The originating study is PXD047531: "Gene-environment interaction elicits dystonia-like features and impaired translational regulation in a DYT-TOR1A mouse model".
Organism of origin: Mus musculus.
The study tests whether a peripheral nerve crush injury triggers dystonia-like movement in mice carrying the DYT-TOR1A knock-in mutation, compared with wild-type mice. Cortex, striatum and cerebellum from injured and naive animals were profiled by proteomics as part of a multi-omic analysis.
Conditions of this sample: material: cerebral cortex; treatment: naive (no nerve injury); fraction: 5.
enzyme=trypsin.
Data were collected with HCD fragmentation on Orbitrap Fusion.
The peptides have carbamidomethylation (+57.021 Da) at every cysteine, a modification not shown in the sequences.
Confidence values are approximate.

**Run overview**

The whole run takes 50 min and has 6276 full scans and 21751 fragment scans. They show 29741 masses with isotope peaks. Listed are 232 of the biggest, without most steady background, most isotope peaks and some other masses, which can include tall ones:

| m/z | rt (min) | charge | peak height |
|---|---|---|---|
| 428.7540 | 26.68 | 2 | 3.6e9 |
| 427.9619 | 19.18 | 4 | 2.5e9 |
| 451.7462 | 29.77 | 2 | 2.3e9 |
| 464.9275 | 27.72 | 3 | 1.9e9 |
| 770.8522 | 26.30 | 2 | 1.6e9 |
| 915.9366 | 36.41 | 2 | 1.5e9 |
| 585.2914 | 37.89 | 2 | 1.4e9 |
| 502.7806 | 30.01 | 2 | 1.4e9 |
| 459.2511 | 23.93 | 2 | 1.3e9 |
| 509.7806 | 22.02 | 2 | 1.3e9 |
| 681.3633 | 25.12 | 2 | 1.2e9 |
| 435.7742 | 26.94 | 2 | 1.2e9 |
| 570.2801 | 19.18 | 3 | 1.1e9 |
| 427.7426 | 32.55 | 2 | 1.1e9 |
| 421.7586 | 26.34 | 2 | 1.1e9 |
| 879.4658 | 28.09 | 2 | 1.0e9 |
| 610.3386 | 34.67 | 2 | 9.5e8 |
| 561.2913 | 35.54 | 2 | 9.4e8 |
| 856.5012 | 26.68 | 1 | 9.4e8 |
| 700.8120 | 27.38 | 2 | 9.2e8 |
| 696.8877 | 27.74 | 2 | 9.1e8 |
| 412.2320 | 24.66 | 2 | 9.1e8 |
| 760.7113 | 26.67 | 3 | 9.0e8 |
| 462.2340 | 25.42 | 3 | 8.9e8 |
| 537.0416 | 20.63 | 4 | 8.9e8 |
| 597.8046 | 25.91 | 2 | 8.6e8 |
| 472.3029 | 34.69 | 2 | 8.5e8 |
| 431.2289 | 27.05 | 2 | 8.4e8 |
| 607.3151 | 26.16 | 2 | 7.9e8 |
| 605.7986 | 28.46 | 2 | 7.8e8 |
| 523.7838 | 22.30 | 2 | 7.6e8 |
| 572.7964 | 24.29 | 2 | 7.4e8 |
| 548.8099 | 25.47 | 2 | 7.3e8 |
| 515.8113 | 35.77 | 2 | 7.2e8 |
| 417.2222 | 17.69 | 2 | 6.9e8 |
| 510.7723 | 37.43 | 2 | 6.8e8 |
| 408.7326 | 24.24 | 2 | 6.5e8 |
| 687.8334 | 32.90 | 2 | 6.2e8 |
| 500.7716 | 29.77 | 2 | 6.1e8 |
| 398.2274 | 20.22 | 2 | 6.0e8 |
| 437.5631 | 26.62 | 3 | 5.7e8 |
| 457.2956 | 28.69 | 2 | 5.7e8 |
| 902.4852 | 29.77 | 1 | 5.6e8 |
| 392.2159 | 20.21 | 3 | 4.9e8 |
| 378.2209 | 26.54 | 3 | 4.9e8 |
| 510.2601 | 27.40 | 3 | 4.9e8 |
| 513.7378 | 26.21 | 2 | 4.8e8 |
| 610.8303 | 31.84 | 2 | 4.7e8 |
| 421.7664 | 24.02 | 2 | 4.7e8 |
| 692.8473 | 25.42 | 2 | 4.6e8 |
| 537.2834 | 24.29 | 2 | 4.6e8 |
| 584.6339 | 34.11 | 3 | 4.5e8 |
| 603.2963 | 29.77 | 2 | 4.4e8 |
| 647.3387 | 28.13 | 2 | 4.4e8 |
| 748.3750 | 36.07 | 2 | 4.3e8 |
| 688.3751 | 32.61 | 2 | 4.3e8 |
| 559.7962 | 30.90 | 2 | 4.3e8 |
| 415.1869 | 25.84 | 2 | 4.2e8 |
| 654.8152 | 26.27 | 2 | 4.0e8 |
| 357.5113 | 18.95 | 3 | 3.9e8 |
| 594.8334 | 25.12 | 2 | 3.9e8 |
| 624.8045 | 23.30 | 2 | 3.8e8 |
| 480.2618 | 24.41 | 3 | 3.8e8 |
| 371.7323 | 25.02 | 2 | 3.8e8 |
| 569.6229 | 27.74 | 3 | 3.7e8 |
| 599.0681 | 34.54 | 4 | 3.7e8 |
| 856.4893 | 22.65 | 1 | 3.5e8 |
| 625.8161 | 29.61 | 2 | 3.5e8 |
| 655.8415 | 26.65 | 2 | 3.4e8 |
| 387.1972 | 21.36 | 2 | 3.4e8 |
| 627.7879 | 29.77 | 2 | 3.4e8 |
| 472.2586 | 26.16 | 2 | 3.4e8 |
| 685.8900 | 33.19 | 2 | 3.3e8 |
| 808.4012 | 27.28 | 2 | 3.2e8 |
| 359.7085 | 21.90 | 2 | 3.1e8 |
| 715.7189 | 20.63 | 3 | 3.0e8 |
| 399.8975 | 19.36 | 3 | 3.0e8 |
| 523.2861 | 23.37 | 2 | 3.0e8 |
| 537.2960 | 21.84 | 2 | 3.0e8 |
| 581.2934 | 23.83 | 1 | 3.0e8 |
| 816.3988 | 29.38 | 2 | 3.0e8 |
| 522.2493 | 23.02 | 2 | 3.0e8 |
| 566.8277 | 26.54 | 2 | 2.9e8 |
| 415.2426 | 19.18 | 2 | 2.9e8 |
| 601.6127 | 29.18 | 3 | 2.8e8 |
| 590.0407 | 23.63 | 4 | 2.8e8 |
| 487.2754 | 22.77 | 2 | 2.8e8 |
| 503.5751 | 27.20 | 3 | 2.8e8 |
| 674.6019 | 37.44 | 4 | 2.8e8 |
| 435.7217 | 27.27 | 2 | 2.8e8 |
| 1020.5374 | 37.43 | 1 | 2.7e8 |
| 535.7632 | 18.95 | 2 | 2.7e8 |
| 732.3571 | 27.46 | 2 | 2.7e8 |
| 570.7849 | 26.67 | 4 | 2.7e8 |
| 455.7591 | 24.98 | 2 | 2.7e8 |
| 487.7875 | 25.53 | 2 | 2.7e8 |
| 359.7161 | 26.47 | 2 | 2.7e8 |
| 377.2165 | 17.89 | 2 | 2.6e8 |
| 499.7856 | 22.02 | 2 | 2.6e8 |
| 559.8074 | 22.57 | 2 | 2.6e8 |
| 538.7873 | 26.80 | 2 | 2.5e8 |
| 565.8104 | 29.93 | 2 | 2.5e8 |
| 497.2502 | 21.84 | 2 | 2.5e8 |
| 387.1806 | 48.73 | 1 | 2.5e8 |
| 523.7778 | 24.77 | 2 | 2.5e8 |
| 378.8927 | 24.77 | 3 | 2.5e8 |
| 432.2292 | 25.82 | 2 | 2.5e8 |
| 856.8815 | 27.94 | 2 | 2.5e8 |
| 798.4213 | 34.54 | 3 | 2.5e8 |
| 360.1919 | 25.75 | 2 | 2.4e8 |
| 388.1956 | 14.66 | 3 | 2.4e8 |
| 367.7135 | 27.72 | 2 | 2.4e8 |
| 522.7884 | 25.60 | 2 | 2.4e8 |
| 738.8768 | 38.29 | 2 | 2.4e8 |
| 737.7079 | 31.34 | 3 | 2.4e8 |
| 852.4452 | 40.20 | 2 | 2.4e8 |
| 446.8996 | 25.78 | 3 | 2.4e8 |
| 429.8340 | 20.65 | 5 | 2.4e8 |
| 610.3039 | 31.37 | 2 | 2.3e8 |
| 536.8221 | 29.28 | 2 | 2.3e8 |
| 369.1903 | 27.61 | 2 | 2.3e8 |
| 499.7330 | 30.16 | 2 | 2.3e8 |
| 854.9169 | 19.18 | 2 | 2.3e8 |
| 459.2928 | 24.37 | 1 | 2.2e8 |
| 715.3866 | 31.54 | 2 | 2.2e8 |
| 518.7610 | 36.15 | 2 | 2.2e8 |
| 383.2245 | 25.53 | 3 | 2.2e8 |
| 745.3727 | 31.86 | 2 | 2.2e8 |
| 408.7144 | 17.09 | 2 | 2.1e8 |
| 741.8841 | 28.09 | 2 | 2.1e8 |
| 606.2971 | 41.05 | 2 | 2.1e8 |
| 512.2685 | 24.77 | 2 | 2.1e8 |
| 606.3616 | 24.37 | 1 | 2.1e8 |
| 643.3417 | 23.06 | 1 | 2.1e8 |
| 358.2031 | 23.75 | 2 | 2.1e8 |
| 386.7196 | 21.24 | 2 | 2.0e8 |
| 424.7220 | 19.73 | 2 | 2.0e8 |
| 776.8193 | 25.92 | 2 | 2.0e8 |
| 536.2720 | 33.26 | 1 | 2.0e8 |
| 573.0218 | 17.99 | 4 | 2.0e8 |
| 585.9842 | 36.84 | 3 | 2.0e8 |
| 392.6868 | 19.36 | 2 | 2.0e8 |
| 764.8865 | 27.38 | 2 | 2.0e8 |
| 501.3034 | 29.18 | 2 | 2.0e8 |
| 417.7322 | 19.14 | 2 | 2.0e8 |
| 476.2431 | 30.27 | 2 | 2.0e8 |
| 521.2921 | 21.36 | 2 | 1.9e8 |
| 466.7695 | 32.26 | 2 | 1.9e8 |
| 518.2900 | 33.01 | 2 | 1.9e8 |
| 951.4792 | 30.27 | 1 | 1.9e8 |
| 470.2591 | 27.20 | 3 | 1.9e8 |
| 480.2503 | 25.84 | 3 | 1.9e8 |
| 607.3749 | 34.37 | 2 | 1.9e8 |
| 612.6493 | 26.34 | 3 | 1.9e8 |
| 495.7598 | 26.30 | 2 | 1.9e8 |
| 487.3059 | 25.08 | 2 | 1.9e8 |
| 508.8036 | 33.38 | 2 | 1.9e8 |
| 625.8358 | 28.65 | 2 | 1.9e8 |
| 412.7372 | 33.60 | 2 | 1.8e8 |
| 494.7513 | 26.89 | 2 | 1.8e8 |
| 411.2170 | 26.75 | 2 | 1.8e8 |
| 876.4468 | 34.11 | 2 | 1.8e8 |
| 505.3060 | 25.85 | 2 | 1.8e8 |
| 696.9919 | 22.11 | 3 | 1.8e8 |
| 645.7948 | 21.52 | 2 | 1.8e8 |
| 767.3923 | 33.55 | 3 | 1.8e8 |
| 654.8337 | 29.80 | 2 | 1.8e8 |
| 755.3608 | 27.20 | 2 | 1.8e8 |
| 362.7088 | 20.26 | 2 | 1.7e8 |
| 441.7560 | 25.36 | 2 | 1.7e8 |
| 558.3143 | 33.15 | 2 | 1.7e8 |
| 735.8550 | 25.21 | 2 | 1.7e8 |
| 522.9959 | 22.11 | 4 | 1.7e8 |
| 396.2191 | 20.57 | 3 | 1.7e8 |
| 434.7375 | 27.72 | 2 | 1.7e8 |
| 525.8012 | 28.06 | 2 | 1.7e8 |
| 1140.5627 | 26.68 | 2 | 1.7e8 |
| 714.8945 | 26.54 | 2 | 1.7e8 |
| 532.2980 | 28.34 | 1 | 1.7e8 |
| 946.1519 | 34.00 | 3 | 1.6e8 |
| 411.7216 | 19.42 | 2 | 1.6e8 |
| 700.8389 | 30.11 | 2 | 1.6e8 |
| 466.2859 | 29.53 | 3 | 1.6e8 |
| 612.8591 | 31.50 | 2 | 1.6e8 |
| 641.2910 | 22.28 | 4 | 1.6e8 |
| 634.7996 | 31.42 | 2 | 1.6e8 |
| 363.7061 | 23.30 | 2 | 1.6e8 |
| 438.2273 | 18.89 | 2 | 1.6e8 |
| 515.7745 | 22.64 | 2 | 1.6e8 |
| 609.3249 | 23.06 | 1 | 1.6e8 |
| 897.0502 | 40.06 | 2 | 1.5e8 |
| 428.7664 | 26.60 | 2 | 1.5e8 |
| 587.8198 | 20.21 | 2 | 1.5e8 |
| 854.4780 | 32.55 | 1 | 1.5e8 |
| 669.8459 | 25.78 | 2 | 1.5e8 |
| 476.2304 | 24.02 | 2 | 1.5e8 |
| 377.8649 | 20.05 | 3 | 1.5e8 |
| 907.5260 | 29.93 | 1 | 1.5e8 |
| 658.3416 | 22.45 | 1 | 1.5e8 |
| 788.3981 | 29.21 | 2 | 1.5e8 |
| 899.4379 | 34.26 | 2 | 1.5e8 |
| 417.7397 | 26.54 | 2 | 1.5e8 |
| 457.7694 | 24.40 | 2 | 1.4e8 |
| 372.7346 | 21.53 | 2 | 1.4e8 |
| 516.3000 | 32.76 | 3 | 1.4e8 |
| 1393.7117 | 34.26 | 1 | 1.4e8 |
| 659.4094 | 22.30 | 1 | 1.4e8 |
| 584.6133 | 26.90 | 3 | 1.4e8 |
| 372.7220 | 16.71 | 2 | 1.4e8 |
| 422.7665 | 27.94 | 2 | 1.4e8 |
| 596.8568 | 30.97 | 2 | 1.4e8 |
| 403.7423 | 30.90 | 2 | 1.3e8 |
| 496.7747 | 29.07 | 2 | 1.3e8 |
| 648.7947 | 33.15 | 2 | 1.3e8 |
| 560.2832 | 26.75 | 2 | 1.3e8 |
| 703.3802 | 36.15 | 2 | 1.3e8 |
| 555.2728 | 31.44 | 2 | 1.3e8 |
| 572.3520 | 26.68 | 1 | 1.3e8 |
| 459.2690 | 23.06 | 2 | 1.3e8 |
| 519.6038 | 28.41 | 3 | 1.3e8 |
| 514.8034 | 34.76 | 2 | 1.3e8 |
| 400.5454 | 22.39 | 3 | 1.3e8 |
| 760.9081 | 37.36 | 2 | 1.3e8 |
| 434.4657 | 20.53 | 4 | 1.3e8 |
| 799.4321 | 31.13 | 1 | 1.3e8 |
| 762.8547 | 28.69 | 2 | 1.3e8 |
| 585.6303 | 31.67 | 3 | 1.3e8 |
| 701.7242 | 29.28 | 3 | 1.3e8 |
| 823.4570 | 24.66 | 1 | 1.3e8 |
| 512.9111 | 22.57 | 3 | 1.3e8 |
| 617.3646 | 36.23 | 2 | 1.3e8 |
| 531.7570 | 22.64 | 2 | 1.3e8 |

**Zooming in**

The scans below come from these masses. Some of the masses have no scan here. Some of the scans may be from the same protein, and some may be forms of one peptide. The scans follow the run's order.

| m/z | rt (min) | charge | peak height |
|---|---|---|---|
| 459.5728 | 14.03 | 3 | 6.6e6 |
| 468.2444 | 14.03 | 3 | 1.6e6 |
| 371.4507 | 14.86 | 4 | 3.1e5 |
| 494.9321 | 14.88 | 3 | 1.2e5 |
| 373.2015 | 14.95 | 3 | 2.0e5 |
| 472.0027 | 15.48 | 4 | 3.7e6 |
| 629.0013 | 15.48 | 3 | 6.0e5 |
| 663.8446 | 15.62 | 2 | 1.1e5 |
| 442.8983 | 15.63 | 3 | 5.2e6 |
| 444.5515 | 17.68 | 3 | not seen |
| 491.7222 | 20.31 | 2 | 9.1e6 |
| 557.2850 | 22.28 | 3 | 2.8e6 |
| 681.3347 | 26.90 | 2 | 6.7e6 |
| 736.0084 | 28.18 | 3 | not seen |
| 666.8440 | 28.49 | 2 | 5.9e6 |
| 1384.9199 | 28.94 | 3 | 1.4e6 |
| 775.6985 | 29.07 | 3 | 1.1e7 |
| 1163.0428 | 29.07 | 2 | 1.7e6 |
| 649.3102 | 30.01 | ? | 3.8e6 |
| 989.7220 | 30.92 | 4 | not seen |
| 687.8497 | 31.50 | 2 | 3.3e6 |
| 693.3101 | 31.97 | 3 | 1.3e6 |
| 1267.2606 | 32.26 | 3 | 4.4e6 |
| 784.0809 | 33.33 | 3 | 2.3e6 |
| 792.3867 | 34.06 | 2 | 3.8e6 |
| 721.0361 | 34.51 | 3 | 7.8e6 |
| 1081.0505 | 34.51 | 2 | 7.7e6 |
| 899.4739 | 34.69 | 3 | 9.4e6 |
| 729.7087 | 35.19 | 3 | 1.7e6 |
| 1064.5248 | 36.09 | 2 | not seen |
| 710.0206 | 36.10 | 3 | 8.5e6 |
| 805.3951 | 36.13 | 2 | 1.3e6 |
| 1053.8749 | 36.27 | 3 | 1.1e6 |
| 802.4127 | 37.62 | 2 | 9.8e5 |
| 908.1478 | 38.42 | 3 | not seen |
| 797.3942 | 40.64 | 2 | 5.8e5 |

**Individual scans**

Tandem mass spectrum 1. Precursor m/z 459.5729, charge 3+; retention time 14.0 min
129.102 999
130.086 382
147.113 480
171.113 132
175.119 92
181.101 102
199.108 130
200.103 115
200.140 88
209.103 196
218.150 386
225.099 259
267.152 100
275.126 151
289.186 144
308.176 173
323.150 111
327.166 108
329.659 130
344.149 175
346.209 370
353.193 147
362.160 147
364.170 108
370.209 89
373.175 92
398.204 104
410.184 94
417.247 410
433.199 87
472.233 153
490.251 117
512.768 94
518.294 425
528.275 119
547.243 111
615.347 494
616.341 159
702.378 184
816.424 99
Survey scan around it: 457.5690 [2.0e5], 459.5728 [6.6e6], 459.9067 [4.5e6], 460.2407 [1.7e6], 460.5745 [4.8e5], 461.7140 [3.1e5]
Peak annotations:
129.10: y1-H2O
130.09: y1-NH3
147.11: y1
199.11: b2-NH3
200.10: int(AGA)
200.14: y2-H2O
209.10: int(HA)
218.15: y2
225.10: int(SH)
275.13: int(HH)
289.19: y3
308.18: y7^2
327.17: int(PTAG)
329.66: b6-NH3^2
344.15: int(SHH-H2O)
346.21: y4
353.19: b3
362.16: int(SHH)
373.18: b7-NH3^2
398.20: int(PTAGA)
417.25: y5
490.25: b4
512.77: y11^2
518.29: y6
615.35: y7
702.38: y8
816.42: y9
Peptide call: KSHHANSPTAGAAK, 99%

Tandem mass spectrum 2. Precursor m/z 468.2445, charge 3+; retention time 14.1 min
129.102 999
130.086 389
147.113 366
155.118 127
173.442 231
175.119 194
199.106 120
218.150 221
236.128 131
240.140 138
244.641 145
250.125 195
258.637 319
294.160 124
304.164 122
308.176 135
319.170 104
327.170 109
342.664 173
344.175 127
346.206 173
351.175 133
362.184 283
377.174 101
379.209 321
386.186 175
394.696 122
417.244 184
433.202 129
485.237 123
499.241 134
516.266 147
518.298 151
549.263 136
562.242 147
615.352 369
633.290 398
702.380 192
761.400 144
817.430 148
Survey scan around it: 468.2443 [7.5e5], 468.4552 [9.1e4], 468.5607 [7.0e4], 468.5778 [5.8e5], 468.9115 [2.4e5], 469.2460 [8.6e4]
Against scan 1, the neutral mass is about 26.01 Da heavier. The peaks in common include scan 1's y1, y2, y4, y5, y6, y7, y7^2 and y8. Shifted by that mass: that scan's b3 to 379.21, b4 to 516.27.
Peak annotations:
129.10: y1-H2O
130.09: y1-NH3
147.11: y1
155.12: b1
199.11: int(PT)
218.15: y2
250.13: b4-NH3^2
258.64: b4^2
294.16: b5^2
308.18: y7^2
342.66: b6-NH3^2
346.21: y4
351.18: b6^2
362.18: b3-NH3
379.21: b3
386.19: b7-NH3^2
394.70: b7^2
417.24: y5
485.24: b9-NH3^2
499.24: b4-NH3
516.27: b4
518.30: y6
549.26: b11-NH3^2
615.35: y7
702.38: y8
Peptide call: [+26.0157]-KSHHANSPTAGAAK, 90%

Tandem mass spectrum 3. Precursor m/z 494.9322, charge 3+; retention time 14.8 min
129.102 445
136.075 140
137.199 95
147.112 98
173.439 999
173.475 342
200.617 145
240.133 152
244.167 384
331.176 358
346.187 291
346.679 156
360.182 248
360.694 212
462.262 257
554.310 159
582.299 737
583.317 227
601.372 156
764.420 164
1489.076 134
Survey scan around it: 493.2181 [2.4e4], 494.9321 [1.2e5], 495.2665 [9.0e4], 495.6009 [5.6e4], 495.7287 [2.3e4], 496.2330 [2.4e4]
Peak annotations:
129.10: y1-H2O
136.08: Y immonium
147.11: y1
244.17: y2
331.18: b3
360.18: b7^2
582.30: b6
601.37: y5
764.42: y6
Peptide call: RSSPPGHYTQKPK, 99%

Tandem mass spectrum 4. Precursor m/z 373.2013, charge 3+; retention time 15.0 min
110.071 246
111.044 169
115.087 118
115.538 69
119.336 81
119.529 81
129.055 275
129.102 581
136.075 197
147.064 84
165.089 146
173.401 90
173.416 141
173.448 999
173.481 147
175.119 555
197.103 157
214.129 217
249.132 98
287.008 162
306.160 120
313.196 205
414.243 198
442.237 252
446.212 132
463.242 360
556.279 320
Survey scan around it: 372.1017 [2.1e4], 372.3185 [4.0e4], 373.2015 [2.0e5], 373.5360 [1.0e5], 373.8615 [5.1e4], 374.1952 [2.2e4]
Peak annotations:
175.12: y1
197.10: b2-NH3
214.13: b2
313.20: b3
414.24: a4
442.24: b4
446.21: y3-NH3
463.24: y3
556.28: b5
Peptide call: GRVENVCKR, 95%

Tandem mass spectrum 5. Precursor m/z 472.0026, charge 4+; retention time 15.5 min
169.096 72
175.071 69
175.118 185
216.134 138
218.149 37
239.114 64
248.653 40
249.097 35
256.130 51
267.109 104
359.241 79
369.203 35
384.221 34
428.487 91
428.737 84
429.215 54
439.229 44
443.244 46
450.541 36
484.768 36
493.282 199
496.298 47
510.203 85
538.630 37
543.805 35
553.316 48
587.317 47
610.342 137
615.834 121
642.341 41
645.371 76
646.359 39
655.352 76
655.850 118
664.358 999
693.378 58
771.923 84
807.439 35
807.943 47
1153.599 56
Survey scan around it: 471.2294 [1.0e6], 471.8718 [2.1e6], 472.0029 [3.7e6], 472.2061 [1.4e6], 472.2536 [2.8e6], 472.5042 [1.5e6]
Peak annotations:
169.10: int(PA)
175.07: b2
175.12: y1
216.13: int(SK)
256.13: int(SPA)
428.49: y17^4
428.74: y17^4 M+1
443.24: y13^3
484.77: y9-NH3^2
493.28: y9^2
538.63: y16^3
543.81: y10^2
587.32: y11^2
615.83: y12^2
645.37: y6
655.35: b7
655.85: y13-NH3^2
664.36: y13^2
771.92: y15^2
807.44: y16^2
807.94: y16^2 M+1
Peptide call: SSPASKPGSTPSRPSSAKR, 99%

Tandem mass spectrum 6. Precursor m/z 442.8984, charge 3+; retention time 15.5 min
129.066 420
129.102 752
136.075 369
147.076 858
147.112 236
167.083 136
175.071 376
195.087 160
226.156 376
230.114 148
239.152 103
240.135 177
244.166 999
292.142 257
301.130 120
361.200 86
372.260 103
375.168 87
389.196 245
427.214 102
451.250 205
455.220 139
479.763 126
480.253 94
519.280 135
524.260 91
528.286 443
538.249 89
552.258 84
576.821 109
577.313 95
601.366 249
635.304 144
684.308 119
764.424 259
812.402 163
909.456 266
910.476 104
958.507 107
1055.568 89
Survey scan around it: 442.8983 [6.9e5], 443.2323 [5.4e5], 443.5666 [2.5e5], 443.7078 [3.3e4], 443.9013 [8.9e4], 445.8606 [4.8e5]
Against scan 3, this peptide measures about 156.10 Da lighter. The peaks in common include that scan's y1, y2, y5 and y6. Moved by the same mass: scan 3's b3 to 175.07 (b2 here).
Peak annotations:
129.10: y1-H2O
136.08: Y immonium
147.08: a2
147.11: y1
175.07: b2
195.09: int(GH)
226.16: y2-H2O
230.11: int(TQ)
244.17: y2
292.14: int(PGH)
301.13: int(HY)
372.26: y3
389.20: int(PPGH)
451.25: y7^2
479.76: y8^2
519.28: y9-H2O^2
528.29: y9^2
552.26: int(PPGHY)
576.82: y10^2
601.37: y5
684.31: int(PGHYTQ)
764.42: y6
958.51: y8
1055.57: y9
Peptide call: SSPPGHYTQKPK, 99%

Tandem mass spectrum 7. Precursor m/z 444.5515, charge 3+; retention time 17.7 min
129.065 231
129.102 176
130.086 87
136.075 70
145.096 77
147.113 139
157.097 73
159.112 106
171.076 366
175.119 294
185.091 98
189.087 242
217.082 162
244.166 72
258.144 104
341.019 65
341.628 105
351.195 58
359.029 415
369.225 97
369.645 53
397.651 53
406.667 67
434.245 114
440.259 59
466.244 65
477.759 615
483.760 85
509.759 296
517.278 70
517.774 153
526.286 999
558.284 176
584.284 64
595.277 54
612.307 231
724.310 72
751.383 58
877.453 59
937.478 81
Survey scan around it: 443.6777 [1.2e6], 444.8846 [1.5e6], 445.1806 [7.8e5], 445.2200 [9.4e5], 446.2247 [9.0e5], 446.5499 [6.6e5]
Peak annotations:
175.12: y1
189.09: a2
217.08: b2
434.25: y7-CH4SO^2
466.24: y7^2
477.76: y8-CH4SO^2
509.76: y8^2
526.29: y9-CH4SO^2
558.28: y9^2
612.31: y5-CH4SO
Peptide call: TDPSVRPM[+15.9949]QER, 90%

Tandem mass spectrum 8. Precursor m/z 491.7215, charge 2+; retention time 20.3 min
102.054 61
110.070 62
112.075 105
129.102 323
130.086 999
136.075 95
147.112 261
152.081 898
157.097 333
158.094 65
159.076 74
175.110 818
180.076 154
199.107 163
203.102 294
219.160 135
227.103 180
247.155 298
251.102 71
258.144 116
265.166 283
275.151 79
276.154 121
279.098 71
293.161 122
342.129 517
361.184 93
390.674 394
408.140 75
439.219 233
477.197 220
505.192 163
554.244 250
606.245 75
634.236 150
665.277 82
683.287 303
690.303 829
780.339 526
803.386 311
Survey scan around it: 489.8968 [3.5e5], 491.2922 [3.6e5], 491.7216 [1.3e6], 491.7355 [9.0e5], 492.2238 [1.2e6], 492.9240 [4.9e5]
Peak annotations:
102.05: E immonium
129.10: y1-H2O
130.09: y1-NH3
136.08: Y immonium
147.11: y1
175.11: a2
199.11: int(TP)
203.10: b2
227.10: int(PE)
251.10: int(DY-CO)
258.14: y2-H2O
276.15: y2
279.10: int(DY)
342.13: int(PED)
390.67: y6^2
408.14: int(EDY)
439.22: y3
505.19: int(PEDY)
554.24: y4
634.24: int(PEDYE)
665.28: y5-H2O
683.29: y5
780.34: y6
Peptide call: TTPEDYEK, 99%

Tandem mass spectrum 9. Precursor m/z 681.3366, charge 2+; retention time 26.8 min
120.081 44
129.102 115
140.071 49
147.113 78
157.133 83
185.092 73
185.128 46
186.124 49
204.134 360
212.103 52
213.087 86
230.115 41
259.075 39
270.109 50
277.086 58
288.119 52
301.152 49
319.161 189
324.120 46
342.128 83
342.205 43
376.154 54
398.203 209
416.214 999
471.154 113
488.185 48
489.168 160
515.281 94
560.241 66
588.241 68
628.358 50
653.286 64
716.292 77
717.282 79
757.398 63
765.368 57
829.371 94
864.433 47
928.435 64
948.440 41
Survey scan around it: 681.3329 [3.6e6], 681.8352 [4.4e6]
Peak annotations:
129.10: y1-H2O
147.11: y1
186.12: y2-H2O
204.13: y2
212.10: b2-H2O
213.09: b2-NH3
230.12: b2
259.08: int(EM[+15.9949]-H2O)
270.11: int(PN[+0.9840]G)
277.09: int(EM[+15.9949])
301.15: y3-H2O
319.16: y3
342.13: b3-NH3
376.15: int(EM[+15.9949]V)
398.20: y4-H2O
416.21: y4
488.19: b4-H2O
489.17: b4-NH3
515.28: y5
716.29: b6-H2O
717.28: b6-NH3
829.37: b7-H2O
928.44: b8-H2O
Peptide call: QTEM[+15.9949]VELVPN[+0.9840]GK, 99%

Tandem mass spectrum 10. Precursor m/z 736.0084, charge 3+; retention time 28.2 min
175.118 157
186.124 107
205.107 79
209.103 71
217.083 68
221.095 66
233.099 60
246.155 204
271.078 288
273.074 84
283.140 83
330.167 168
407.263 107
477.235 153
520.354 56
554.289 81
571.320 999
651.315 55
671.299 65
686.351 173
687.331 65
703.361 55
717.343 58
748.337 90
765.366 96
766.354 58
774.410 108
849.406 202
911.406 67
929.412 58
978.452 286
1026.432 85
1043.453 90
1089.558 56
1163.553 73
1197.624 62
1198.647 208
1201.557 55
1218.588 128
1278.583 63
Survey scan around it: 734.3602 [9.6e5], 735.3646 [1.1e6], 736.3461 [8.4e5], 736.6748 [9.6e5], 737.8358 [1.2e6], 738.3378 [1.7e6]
Peak annotations:
175.12: y1
186.12: int(GK)
246.16: y2
554.29: y5-NH3
571.32: y5
651.32: b5
686.35: y6
748.34: b6-NH3
765.37: b6
849.41: y7
911.41: b7-NH3
978.45: y8
1026.43: b8-NH3
1043.45: b8
1163.55: y10
1278.58: y11
Peptide call: [+26.0157]-KFYDANYDGKEYDPVEAR, 85% / another sequence or form, 15%

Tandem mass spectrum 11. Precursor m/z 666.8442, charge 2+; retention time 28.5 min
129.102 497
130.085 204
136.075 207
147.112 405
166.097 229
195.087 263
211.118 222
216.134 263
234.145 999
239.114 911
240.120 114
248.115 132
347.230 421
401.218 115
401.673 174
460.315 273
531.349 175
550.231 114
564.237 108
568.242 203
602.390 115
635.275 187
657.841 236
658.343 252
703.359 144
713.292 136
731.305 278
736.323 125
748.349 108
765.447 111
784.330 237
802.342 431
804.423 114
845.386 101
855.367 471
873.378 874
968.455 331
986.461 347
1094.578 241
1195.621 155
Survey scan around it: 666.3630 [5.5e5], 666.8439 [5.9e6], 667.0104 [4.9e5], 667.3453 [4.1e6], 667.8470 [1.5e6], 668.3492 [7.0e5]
Peak annotations:
129.10: y1-H2O
130.09: y1-NH3
136.08: Y immonium
147.11: y1
211.12: a2
216.13: y2-H2O
234.15: y2
239.11: b2
347.23: y3
401.67: b7^2
460.32: y4
531.35: y5
550.23: b5-H2O
568.24: b5
602.39: y6
657.84: precursor-H2O^2
658.34: precursor-H2O^2 M+1
713.29: b6-H2O
731.31: b6
765.45: y7
784.33: b7-H2O
802.34: b7
845.39: a8
855.37: b8-H2O
873.38: b8
968.46: b9-H2O
986.46: b9
1094.58: y10
1195.62: y11
Peptide call: HTAEEYAALLSK, 99%

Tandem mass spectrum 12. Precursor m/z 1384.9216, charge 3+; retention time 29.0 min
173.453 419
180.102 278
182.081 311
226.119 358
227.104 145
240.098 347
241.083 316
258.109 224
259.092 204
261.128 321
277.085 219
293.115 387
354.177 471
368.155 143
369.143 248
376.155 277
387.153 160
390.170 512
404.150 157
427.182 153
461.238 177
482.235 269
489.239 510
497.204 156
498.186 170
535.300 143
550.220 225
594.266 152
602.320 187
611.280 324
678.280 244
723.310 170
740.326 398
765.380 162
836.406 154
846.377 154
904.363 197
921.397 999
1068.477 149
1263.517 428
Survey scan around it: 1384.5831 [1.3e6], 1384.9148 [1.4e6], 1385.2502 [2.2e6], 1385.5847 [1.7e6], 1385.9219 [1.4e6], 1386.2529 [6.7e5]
Peak annotations:
182.08: y1
226.12: int(QP)
227.10: int(EP)
240.10: int(EQ-H2O)
241.08: int(EE-H2O)
258.11: int(EQ)
259.09: int(EE)
261.13: b2
277.09: int(M[+15.9949]E)
293.12: y2-H2O
354.18: int(QQP)
369.14: int(EQE-H2O)
376.16: int(M[+15.9949]EV)
387.15: int(EQE)
390.17: b3
427.18: int(EPEA)
482.24: int(QQPQ)
489.24: b4
550.22: y4-H2O
602.32: b5
611.28: int(PQQQE)
678.28: y5-H2O
740.33: int(PQQQEE)
765.38: b6
904.36: y7-NH3
921.40: y7
1263.52: y21-NH3^2
Peptide call: LM[+15.9949]EVLYASDEQEGQTEEPEAEEQAHDQQPQQQEEY with an M+1 precursor, 60% / another sequence or form, 40%

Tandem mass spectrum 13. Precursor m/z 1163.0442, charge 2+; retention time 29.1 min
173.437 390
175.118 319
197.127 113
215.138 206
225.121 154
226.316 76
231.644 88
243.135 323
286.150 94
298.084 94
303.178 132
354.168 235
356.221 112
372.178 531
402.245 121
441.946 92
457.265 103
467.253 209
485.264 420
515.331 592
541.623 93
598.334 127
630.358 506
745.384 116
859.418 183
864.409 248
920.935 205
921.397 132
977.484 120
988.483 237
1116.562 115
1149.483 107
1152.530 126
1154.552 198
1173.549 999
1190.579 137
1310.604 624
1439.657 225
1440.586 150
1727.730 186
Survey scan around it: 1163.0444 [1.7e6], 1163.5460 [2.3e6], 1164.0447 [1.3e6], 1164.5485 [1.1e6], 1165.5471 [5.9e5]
Peak annotations:
175.12: y1
215.14: a2
225.12: b2-H2O
243.14: b2
286.15: y2-NH3
303.18: y2
354.17: b3-H2O
356.22: int(IEL)
372.18: b3
402.25: y3
457.27: a4
467.25: b4-H2O
485.26: b4
515.33: y4
598.33: b5
630.36: y5
745.38: y6
859.42: y7
988.48: y8
1152.53: b9
1154.55: precursor-NH3^2
1173.55: y10
1310.60: y11
1439.66: y12
1727.73: y14
Peptide call: EIELLCQEHGQENDDLVQR, 99%

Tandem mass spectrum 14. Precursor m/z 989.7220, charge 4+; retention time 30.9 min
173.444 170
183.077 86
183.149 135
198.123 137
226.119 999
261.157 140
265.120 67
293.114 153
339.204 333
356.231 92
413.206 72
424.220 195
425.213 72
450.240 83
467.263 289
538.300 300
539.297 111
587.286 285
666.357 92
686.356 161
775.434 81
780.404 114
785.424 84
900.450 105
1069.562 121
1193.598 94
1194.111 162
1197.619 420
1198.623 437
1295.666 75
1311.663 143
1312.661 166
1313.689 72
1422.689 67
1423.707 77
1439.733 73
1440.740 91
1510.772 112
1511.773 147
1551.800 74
Peak annotations:
265.12: a2
293.11: b2
1069.56: y9
1193.60: y22^2
1198.62: y10
1295.67: y11
1551.80: y14
Peptide call: YEPIPFSASM[+15.9949]NESTPTGITDHIAQGPEPNLEESPKR, 60% / another sequence or form, 40%

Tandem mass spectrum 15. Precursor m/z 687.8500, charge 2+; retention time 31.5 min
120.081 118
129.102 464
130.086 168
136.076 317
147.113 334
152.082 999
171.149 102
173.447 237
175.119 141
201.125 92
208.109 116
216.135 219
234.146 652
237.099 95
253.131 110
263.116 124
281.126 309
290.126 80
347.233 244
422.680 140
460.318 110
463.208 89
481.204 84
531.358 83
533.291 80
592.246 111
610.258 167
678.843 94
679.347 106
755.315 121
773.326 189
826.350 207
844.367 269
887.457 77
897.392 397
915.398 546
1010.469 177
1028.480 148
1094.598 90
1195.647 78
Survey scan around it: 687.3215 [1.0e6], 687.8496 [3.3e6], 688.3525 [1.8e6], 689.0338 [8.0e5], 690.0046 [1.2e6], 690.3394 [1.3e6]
Against scan 11, this peptide measures about 42.01 Da heavier. The peaks in common include scan 11's y1, y2, y3, y4, y5, y10 and y11. Shifted by that mass, divided by the ion's charge: scan 11's b2 to 281.13, b5 to 610.26, b6 to 773.33, b7 to 844.37, b7^2 to 422.68.
Peak annotations:
129.10: y1-H2O
130.09: y1-NH3
136.08: Y immonium
147.11: y1
152.08: a1
201.13: int(LS)
216.14: y2-H2O
234.15: y2
253.13: a2
263.12: b2-H2O
281.13: b2
347.23: y3
422.68: b7^2
460.32: y4
463.21: b4-H2O
481.20: b4
531.36: y5
592.25: b5-H2O
610.26: b5
678.84: precursor-H2O^2
679.35: precursor-NH3^2
755.32: b6-H2O
773.33: b6
826.35: b7-H2O
844.37: b7
897.39: b8-H2O
915.40: b8
1010.47: b9-H2O
1028.48: b9
1094.60: y10
1195.65: y11
Peptide call: [+42.0106]-HTAEEYAALLSK, 85% / another sequence or form, 15%

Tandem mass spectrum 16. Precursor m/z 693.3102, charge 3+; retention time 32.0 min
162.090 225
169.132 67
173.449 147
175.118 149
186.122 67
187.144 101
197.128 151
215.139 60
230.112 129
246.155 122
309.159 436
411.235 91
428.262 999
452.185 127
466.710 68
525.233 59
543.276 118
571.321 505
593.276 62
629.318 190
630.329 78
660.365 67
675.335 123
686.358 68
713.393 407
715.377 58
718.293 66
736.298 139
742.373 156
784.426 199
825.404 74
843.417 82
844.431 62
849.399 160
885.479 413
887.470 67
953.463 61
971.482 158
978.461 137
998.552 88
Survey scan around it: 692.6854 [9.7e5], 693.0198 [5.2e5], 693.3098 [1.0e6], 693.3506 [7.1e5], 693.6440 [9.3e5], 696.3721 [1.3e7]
Peak annotations:
175.12: y1
246.16: y2
309.16: a2
452.19: b3
571.32: y5
686.36: y6
849.40: y7
978.46: y8
Peptide call: [+26.0157]-FYDANYDGKEYDPVEAR, 40% / another sequence or form, 60%

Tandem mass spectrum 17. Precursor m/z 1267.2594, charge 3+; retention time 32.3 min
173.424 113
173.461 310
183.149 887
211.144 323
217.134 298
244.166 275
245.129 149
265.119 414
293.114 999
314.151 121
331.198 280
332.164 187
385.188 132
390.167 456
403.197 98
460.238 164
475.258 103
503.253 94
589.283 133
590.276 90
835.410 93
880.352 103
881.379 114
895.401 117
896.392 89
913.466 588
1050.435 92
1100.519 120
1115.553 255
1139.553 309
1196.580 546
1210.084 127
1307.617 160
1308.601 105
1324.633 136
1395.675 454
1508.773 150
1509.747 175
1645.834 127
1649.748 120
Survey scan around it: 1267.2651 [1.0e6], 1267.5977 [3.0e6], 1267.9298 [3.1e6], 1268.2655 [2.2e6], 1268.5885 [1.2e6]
Peak annotations:
183.15: int(PI-CO)
211.14: int(PI)
217.13: int(PF-CO)
244.17: y2
245.13: int(PF)
265.12: a2
293.11: b2
331.20: y3
390.17: b3
403.20: int(PFSA)
460.24: y4
475.26: a4
503.25: b4
589.28: y5
590.28: y11-NH3^2
913.47: y8
1115.55: y21^2
1139.55: y10
1196.58: y11
1307.62: y12-NH3
1324.63: y12
1395.68: y13
1508.77: y14
1645.83: y15
Peptide call: YEPIPFSASM[+15.9949]NESTPTGITDHIAQGPEPNLEESPK, 90%

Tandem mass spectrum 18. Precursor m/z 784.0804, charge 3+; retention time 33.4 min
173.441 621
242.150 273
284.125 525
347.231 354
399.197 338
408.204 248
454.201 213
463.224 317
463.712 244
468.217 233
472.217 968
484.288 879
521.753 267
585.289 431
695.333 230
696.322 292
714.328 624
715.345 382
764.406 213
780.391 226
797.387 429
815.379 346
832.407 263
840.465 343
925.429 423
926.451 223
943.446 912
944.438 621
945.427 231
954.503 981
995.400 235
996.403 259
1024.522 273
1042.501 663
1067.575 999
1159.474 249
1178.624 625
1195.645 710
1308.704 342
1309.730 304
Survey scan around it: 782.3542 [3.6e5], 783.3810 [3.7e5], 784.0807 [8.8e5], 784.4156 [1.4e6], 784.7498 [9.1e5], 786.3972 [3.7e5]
Peak annotations:
242.15: int(IQ)
347.23: y3
454.20: b4-H2O
463.22: b8-H2O^2
463.71: b8-NH3^2
472.22: b8^2
484.29: y4
521.75: b9^2
585.29: b5
696.32: b6-H2O
714.33: b6
815.38: b7
840.47: y7
925.43: b8-H2O
943.45: b8
954.50: y8
1042.50: b9
1067.58: y9
1178.62: y10-NH3
1195.65: y10
1308.70: y11
Peptide call: [+26.0157]-SDKDLETQVIQLNEQVHSLK, 85% / another sequence or form, 15%

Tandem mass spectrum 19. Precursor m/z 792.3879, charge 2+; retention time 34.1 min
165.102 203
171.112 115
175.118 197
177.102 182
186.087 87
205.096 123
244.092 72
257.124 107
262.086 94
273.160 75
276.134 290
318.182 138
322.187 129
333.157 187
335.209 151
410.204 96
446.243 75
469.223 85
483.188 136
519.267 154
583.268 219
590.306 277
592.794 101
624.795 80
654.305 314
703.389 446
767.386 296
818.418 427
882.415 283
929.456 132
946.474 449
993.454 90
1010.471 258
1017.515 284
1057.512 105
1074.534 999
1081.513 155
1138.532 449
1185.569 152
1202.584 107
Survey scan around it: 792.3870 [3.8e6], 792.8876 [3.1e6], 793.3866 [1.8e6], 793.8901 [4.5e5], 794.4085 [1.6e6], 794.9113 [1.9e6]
Peak annotations:
171.11: b2
175.12: y1
257.12: int(QGA)
318.18: b3
322.19: y2
333.16: int(GFQ)
446.24: b4
469.22: y3
519.27: y4-CH4SO
583.27: y4
590.31: y5-CH4SO
624.80: y11-H2O^2
654.31: y5
703.39: y6-CH4SO
767.39: y6
818.42: y7-CH4SO
882.42: y7
946.47: y8-CH4SO
993.45: y8-NH3
1010.47: y8
1017.52: y9-CH4SO
1074.53: y10-CH4SO
1081.51: y9
1138.53: y10
Peptide call: LGFQGAQDLANM[+15.9949]FR, 99%

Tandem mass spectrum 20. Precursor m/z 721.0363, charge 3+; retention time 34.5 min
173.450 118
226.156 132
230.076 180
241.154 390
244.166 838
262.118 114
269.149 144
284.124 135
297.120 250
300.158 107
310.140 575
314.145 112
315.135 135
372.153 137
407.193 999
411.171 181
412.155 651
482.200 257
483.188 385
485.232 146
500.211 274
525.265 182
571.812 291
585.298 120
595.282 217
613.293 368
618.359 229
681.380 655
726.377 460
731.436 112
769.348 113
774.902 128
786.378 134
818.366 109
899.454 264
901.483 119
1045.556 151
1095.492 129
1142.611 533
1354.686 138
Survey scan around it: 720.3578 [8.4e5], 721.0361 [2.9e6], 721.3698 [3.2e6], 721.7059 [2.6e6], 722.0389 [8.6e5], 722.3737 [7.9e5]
Peak annotations:
226.16: y2-H2O
244.17: y2
262.12: int(FN)
284.12: int(PGE)
297.12: b3-NH3
310.14: int(PPD)
314.15: b3
372.15: int(GQDA)
407.19: int(PPPD)
482.20: b5-H2O
483.19: b5-NH3
500.21: b5
525.27: int(PGEQI)
571.81: y10^2
585.30: a6
595.28: b6-H2O
613.29: b6
618.36: y5
726.38: y13^2
731.44: y6
774.90: y14^2
1045.56: y9
1142.61: y10
1354.69: y12
Peptide call: QGQDAIPPPDPGEQIFNLPK, 99%

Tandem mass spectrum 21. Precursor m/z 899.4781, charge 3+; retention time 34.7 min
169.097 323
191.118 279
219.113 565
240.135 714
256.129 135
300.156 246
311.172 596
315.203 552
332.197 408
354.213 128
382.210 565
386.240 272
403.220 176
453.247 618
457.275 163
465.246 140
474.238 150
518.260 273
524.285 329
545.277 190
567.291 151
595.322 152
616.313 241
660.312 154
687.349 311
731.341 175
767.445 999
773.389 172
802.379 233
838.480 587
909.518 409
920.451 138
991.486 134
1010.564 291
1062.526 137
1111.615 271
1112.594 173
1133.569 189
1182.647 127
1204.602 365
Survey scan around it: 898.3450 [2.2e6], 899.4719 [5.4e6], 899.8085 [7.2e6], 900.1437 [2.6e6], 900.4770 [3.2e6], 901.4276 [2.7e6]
Peak annotations:
169.10: int(AP)
191.12: a2
219.11: b2
240.14: int(AAP)
256.13: int(PSA)
300.16: int(LAD)
311.17: int(AAAP)
315.20: y3
332.20: b3
382.21: int(PAAAA)
386.24: y4
453.25: int(PAAAAA)
457.28: y5
474.24: int(PSAFA)
518.26: b5
545.28: int(PSAFAA)
767.45: y9
773.39: b8
838.48: y10
909.52: y11
920.45: b9
991.49: b10
1010.56: y12
1062.53: b11
1111.62: y13
1133.57: b12
1182.65: y14
1204.60: b13
Peptide call: AFLADPSAFAAAAPAAAATTAAPAAAAAPAK, 99%

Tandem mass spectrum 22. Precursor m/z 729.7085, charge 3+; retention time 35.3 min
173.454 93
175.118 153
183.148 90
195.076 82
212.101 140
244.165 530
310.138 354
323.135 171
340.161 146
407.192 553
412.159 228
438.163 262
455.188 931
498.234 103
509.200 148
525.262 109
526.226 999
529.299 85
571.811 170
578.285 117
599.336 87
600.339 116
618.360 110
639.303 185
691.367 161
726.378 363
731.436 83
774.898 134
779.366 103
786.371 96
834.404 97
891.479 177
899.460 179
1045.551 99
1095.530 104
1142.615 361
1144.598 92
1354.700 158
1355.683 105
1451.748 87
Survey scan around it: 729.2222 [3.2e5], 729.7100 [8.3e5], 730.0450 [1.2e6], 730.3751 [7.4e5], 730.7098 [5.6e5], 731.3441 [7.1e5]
Compared with scan 20, this peptide measures about 26.02 Da heavier. The peaks in common include scan 20's y5, y6, y9, y10, y10^2, y12, y13^2 and y14^2. Moved by the same mass: scan 20's b3 to 340.16, b5 to 526.23, b6 to 639.30.
Peak annotations:
195.08: b2-NH3
212.10: b2
244.17: y2
310.14: int(PPD)
323.14: b3-NH3
340.16: b3
407.19: int(PPPD)
438.16: b4-NH3
455.19: b4
509.20: b5-NH3
525.26: int(PGEQI)
526.23: b5
571.81: y10^2
618.36: y5
639.30: b6
726.38: y13^2
731.44: y6
774.90: y14^2
1045.55: y9
1142.62: y10
1354.70: y12
1451.75: y13
Peptide call: [+26.0157]-QGQDAIPPPDPGEQIFNLPK, 90%

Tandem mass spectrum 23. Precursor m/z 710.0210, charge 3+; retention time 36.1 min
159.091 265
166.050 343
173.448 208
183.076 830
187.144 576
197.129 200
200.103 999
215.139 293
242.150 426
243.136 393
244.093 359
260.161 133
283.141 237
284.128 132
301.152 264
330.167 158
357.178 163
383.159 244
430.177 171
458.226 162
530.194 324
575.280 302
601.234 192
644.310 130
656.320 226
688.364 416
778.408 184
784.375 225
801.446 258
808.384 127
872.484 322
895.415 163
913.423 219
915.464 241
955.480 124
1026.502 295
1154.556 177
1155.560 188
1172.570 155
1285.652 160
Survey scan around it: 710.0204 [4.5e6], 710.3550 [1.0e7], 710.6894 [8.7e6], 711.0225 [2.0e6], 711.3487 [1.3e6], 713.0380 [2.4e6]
Peak annotations:
159.09: W immonium
183.08: b2-NH3
187.14: int(TL-CO)
197.13: int(TL-H2O)
200.10: b2
215.14: int(TL)
242.15: y2-H2O
243.14: y2-NH3
244.09: int(DQ)
260.16: y2
283.14: b3-H2O
284.13: b3-NH3
301.15: b3
330.17: int(TLD)
357.18: int(LDQ)
458.23: int(QTLD)
575.28: y5-H2O
778.41: y7
915.46: y8
1026.50: y9-NH3
1154.56: y10-H2O
1155.56: y10-H2O M+1
1172.57: y10
1285.65: y11
Peptide call: AQTLDQWLEQHKGDFAQL, 90%

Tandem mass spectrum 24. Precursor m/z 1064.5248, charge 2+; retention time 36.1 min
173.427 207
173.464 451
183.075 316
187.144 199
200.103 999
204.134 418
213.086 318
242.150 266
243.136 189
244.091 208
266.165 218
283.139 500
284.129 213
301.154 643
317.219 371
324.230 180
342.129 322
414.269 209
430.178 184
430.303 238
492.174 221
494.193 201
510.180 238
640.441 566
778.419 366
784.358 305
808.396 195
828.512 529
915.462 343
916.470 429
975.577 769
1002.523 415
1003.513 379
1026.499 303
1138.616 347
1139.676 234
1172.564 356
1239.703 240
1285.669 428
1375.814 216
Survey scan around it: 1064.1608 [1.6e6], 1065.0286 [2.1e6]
Same neutral mass as scan 23, at another charge and at about the same time. Shared peaks include that scan's b2, b3, y7, y8, y10 and y11.
Peak annotations:
183.08: b2-NH3
200.10: b2
242.15: y2-H2O
243.14: y2-NH3
283.14: b3-H2O
284.13: b3-NH3
301.15: b3
778.42: y7
915.46: y8
1026.50: y9-NH3
1172.56: y10
1285.67: y11
Peptide call: AQTLDQWLEQHKGDFAQL, 90%

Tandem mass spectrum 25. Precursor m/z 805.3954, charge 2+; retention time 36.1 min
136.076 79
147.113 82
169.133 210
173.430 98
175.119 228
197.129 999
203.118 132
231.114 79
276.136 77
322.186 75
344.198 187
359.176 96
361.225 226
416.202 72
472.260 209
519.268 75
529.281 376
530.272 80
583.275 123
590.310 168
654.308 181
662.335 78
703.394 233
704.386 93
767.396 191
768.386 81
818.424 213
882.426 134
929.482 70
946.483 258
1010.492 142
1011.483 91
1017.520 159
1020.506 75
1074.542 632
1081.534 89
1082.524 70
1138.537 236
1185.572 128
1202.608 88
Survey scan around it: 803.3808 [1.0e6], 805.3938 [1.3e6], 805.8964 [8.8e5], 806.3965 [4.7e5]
Compared with scan 19, the neutral mass is about 26.02 Da heavier. The peaks in common include scan 19's y2, y4, y5, y6, y7, y8, y9 and y10. Moved by the same mass: that scan's b2 to 197.13, b3 to 344.20, b4 to 472.26.
Peak annotations:
169.13: a2
175.12: y1
197.13: b2
276.14: int(FQ)
322.19: y2
344.20: b3
472.26: b4
519.27: y4-CH4SO
529.28: b5
583.28: y4
590.31: y5-CH4SO
654.31: y5
703.39: y6-CH4SO
767.40: y6
818.42: y7-CH4SO
882.43: y7
946.48: y8-CH4SO
1010.49: y8
1017.52: y9-CH4SO
1074.54: y10-CH4SO
1081.53: y9
1138.54: y10
1202.61: y11-CH4SO
Peptide call: [+26.0157]-LGFQGAQDLANM[+15.9949]FR, 90%

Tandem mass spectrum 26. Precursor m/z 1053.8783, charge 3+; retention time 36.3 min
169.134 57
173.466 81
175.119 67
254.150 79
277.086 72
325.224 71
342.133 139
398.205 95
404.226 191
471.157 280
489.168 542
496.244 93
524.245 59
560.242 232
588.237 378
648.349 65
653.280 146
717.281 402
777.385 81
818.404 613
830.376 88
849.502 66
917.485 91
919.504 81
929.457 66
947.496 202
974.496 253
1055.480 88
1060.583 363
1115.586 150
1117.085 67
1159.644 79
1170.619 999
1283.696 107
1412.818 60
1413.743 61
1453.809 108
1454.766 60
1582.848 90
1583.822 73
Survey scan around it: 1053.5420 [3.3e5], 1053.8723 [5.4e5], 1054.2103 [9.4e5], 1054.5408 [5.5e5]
Peak annotations:
175.12: y1
254.15: int(PVG)
342.13: b3-NH3
398.21: int(PN[+0.9840]GK)
404.23: y3
648.35: int(PN[+0.9840]GKHL)
818.40: y7
917.49: y8
974.50: y9
1115.59: y21^2
1170.62: y11
1283.70: y12
1453.81: y14
1582.85: y15
Peptide call: QTEMVELVPN[+0.9840]GKHLEGLLPVGVPTTDTQR, 90%

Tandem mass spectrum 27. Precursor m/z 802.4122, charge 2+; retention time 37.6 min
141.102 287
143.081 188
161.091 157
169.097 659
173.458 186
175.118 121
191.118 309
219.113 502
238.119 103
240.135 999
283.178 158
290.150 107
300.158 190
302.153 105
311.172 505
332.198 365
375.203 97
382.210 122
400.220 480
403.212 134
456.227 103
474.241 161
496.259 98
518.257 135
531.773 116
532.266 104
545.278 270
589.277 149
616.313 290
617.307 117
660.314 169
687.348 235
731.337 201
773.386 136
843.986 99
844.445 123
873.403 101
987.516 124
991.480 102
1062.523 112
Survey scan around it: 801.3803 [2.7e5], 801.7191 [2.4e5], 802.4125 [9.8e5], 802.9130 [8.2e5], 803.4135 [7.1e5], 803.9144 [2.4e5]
Relative to scan 21, the neutral mass is about 1092.60 Da lighter. Recurring here: scan 21's b2, b3, b5, b8, b10 and b11.
Peak annotations:
143.08: y2-H2O
161.09: y2
191.12: a2
219.11: b2
240.14: int(AAP)
290.15: int(AFA)
300.16: int(LAD)
311.17: int(AAAP)
332.20: b3
400.22: y5
518.26: b5
773.39: b8
991.48: b10
1062.52: b11
Peptide call: AFLADPSAFAAAAPAAAA, 90%

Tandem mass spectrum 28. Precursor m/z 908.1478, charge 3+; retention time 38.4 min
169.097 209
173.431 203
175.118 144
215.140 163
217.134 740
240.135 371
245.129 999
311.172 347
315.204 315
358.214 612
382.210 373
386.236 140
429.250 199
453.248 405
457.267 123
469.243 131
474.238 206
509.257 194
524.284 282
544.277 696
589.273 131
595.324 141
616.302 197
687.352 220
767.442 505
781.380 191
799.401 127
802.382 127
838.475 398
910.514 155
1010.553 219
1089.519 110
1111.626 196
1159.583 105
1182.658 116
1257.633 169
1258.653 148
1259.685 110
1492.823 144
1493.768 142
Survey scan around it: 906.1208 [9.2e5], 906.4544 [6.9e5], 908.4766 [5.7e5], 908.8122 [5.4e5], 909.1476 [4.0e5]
Peak annotations:
169.10: int(AP)
217.13: a2
240.14: int(AAP)
245.13: b2
311.17: int(AAAP)
315.20: y3
358.21: b3
382.21: int(PAAAA)
386.24: y4
429.25: b4
453.25: int(PAAAAA)
474.24: int(PSAFA)
544.28: b5
767.44: y9
799.40: b8
838.48: y10
1111.63: y13
1159.58: b12
1182.66: y14
1492.82: y18
Peptide call: [+26.0157]-AFLADPSAFAAAAPAAAATTAAPAAAAAPAK, 40% / another sequence or form, 60%

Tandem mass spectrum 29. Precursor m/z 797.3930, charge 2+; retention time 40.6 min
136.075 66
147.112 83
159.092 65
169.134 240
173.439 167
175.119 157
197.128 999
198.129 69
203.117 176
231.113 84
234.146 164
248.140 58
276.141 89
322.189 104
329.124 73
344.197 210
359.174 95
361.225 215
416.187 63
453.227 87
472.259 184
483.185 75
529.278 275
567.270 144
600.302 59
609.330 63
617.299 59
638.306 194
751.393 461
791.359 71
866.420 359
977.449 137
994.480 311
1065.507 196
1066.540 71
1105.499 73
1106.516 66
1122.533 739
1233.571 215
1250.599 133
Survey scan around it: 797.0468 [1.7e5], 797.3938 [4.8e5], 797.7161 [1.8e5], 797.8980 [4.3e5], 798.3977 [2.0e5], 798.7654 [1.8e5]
Against scan 25, the neutral mass is about 16.00 Da lighter. The peaks in common include that scan's b2, b3, b4, b5, y1 and y2. Moved by the same mass: that scan's y4 to 567.27, y5 to 638.31, y6 to 751.39, y7 to 866.42, y8 to 994.48.
Peak annotations:
169.13: a2
175.12: y1
197.13: b2
322.19: y2
344.20: b3
453.23: y3
472.26: b4
529.28: b5
567.27: y4
638.31: y5
751.39: y6
866.42: y7
977.45: y8-NH3
994.48: y8
1065.51: y9
1105.50: y10-NH3
1122.53: y10
1233.57: y11-NH3
1250.60: y11
Peptide call: [+26.0157]-LGFQGAQDLANMFR, 90%

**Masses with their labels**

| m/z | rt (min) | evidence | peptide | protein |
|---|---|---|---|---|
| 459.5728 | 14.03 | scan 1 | KSHHANSPTAGAAK | Mapre2 |
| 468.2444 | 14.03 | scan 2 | [+26.0157]-KSHHANSPTAGAAK | Mapre2 |
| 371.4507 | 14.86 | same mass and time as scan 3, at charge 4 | RSSPPGHYTQKPK | Ociad1 |
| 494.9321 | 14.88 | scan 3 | RSSPPGHYTQKPK | Ociad1 |
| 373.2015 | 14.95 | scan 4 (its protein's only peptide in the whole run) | GRVENVCKR | Dph6 (rests on one peptide) |
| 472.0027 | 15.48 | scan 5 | SSPASKPGSTPSRPSSAKR | Mapre2 |
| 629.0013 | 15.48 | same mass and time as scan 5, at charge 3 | SSPASKPGSTPSRPSSAKR | Mapre2 |
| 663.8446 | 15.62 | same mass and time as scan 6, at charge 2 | SSPPGHYTQKPK | Ociad1 |
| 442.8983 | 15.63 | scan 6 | SSPPGHYTQKPK | Ociad1 |
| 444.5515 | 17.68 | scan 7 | TDPSVRPM[+15.9949]QER | Ociad1 |
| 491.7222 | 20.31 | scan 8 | TTPEDYEK | Nmral1 |
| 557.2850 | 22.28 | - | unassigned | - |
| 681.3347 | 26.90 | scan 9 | QTEM[+15.9949]VELVPN[+0.9840]GK | Slc38a3 |
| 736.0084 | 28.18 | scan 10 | [+26.0157]-KFYDANYDGKEYDPVEAR | Mapre2 |
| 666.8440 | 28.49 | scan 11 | HTAEEYAALLSK | Nmral1 |
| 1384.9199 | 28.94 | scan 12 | LM[+15.9949]EVLYASDEQEGQTEEPEAEEQAHDQQPQQQEEY with an M+1 precursor (uncertain) | Mapre2, if the peptide is right |
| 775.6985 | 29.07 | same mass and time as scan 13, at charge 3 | EIELLCQEHGQENDDLVQR | Mapre2 |
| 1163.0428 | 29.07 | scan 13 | EIELLCQEHGQENDDLVQR | Mapre2 |
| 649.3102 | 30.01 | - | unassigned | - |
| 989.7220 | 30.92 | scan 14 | YEPIPFSASM[+15.9949]NESTPTGITDHIAQGPEPNLEESPKR (uncertain) | Ociad1, if the peptide is right |
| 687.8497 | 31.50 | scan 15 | [+42.0106]-HTAEEYAALLSK | Nmral1 |
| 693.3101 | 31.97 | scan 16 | [+26.0157]-FYDANYDGKEYDPVEAR (only a guess) | Mapre2, if the peptide is right |
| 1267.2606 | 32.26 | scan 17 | YEPIPFSASM[+15.9949]NESTPTGITDHIAQGPEPNLEESPK | Ociad1 |
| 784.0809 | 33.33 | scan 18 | [+26.0157]-SDKDLETQVIQLNEQVHSLK | Mapre2 |
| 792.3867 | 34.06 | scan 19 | LGFQGAQDLANM[+15.9949]FR | Nmral1 |
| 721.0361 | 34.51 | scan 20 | QGQDAIPPPDPGEQIFNLPK | Mapre2 |
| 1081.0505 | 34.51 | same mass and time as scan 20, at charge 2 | QGQDAIPPPDPGEQIFNLPK | Mapre2 |
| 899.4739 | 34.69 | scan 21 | AFLADPSAFAAAAPAAAATTAAPAAAAAPAK | Rplp0 |
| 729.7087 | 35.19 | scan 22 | [+26.0157]-QGQDAIPPPDPGEQIFNLPK | Mapre2 |
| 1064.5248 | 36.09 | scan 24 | AQTLDQWLEQHKGDFAQL | Nmral1 |
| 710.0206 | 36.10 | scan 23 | AQTLDQWLEQHKGDFAQL | Nmral1 |
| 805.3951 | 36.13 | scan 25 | [+26.0157]-LGFQGAQDLANM[+15.9949]FR | Nmral1 |
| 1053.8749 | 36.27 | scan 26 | QTEMVELVPN[+0.9840]GKHLEGLLPVGVPTTDTQR | Slc38a3 |
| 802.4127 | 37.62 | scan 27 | AFLADPSAFAAAAPAAAA | Rplp0 |
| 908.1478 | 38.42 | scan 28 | [+26.0157]-AFLADPSAFAAAAPAAAATTAAPAAAAAPAK (only a guess) | Rplp0, if the peptide is right |
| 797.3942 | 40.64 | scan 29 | [+26.0157]-LGFQGAQDLANMFR | Nmral1 |

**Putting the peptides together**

- Scans 1, 2, 5, 10, 13, 18, 20 and 22: 6 peptides of Microtubule-associated protein RP/EB family member 2 (Mapre2, Q8R001). These scans cover residues 155-225, 235-254 and 273-291 of its 326 residues. Scans 12 and 16 may belong here too.
- Scans 3, 6, 7 and 17: 4 peptides of OCIA domain-containing protein 1 (Ociad1, Q9CRD0). These scans cover residues 121-133, 161-195 and 220-230 of its 247 residues. Scan 14 may belong here too.
- Scans 8, 11, 15, 19, 23, 24, 25 and 29: 4 peptides of NmrA-like family domain-containing protein 1 (Nmral1, Q8K2T1). These scans cover residues 229-240, 251-272 and 292-309 of its 309 residues.
- Scans 9 and 26: 2 peptides of Sodium-coupled neutral amino acid transporter 3 (Slc38a3, Q9DCP2). These scans cover residues 6-34 of its 505 residues.
- Scans 21 and 27: 2 peptides of Large ribosomal subunit protein uL10 (Rplp0, P14869). These scans cover residues 267-297 of its 317 residues. Scan 28 may belong here too.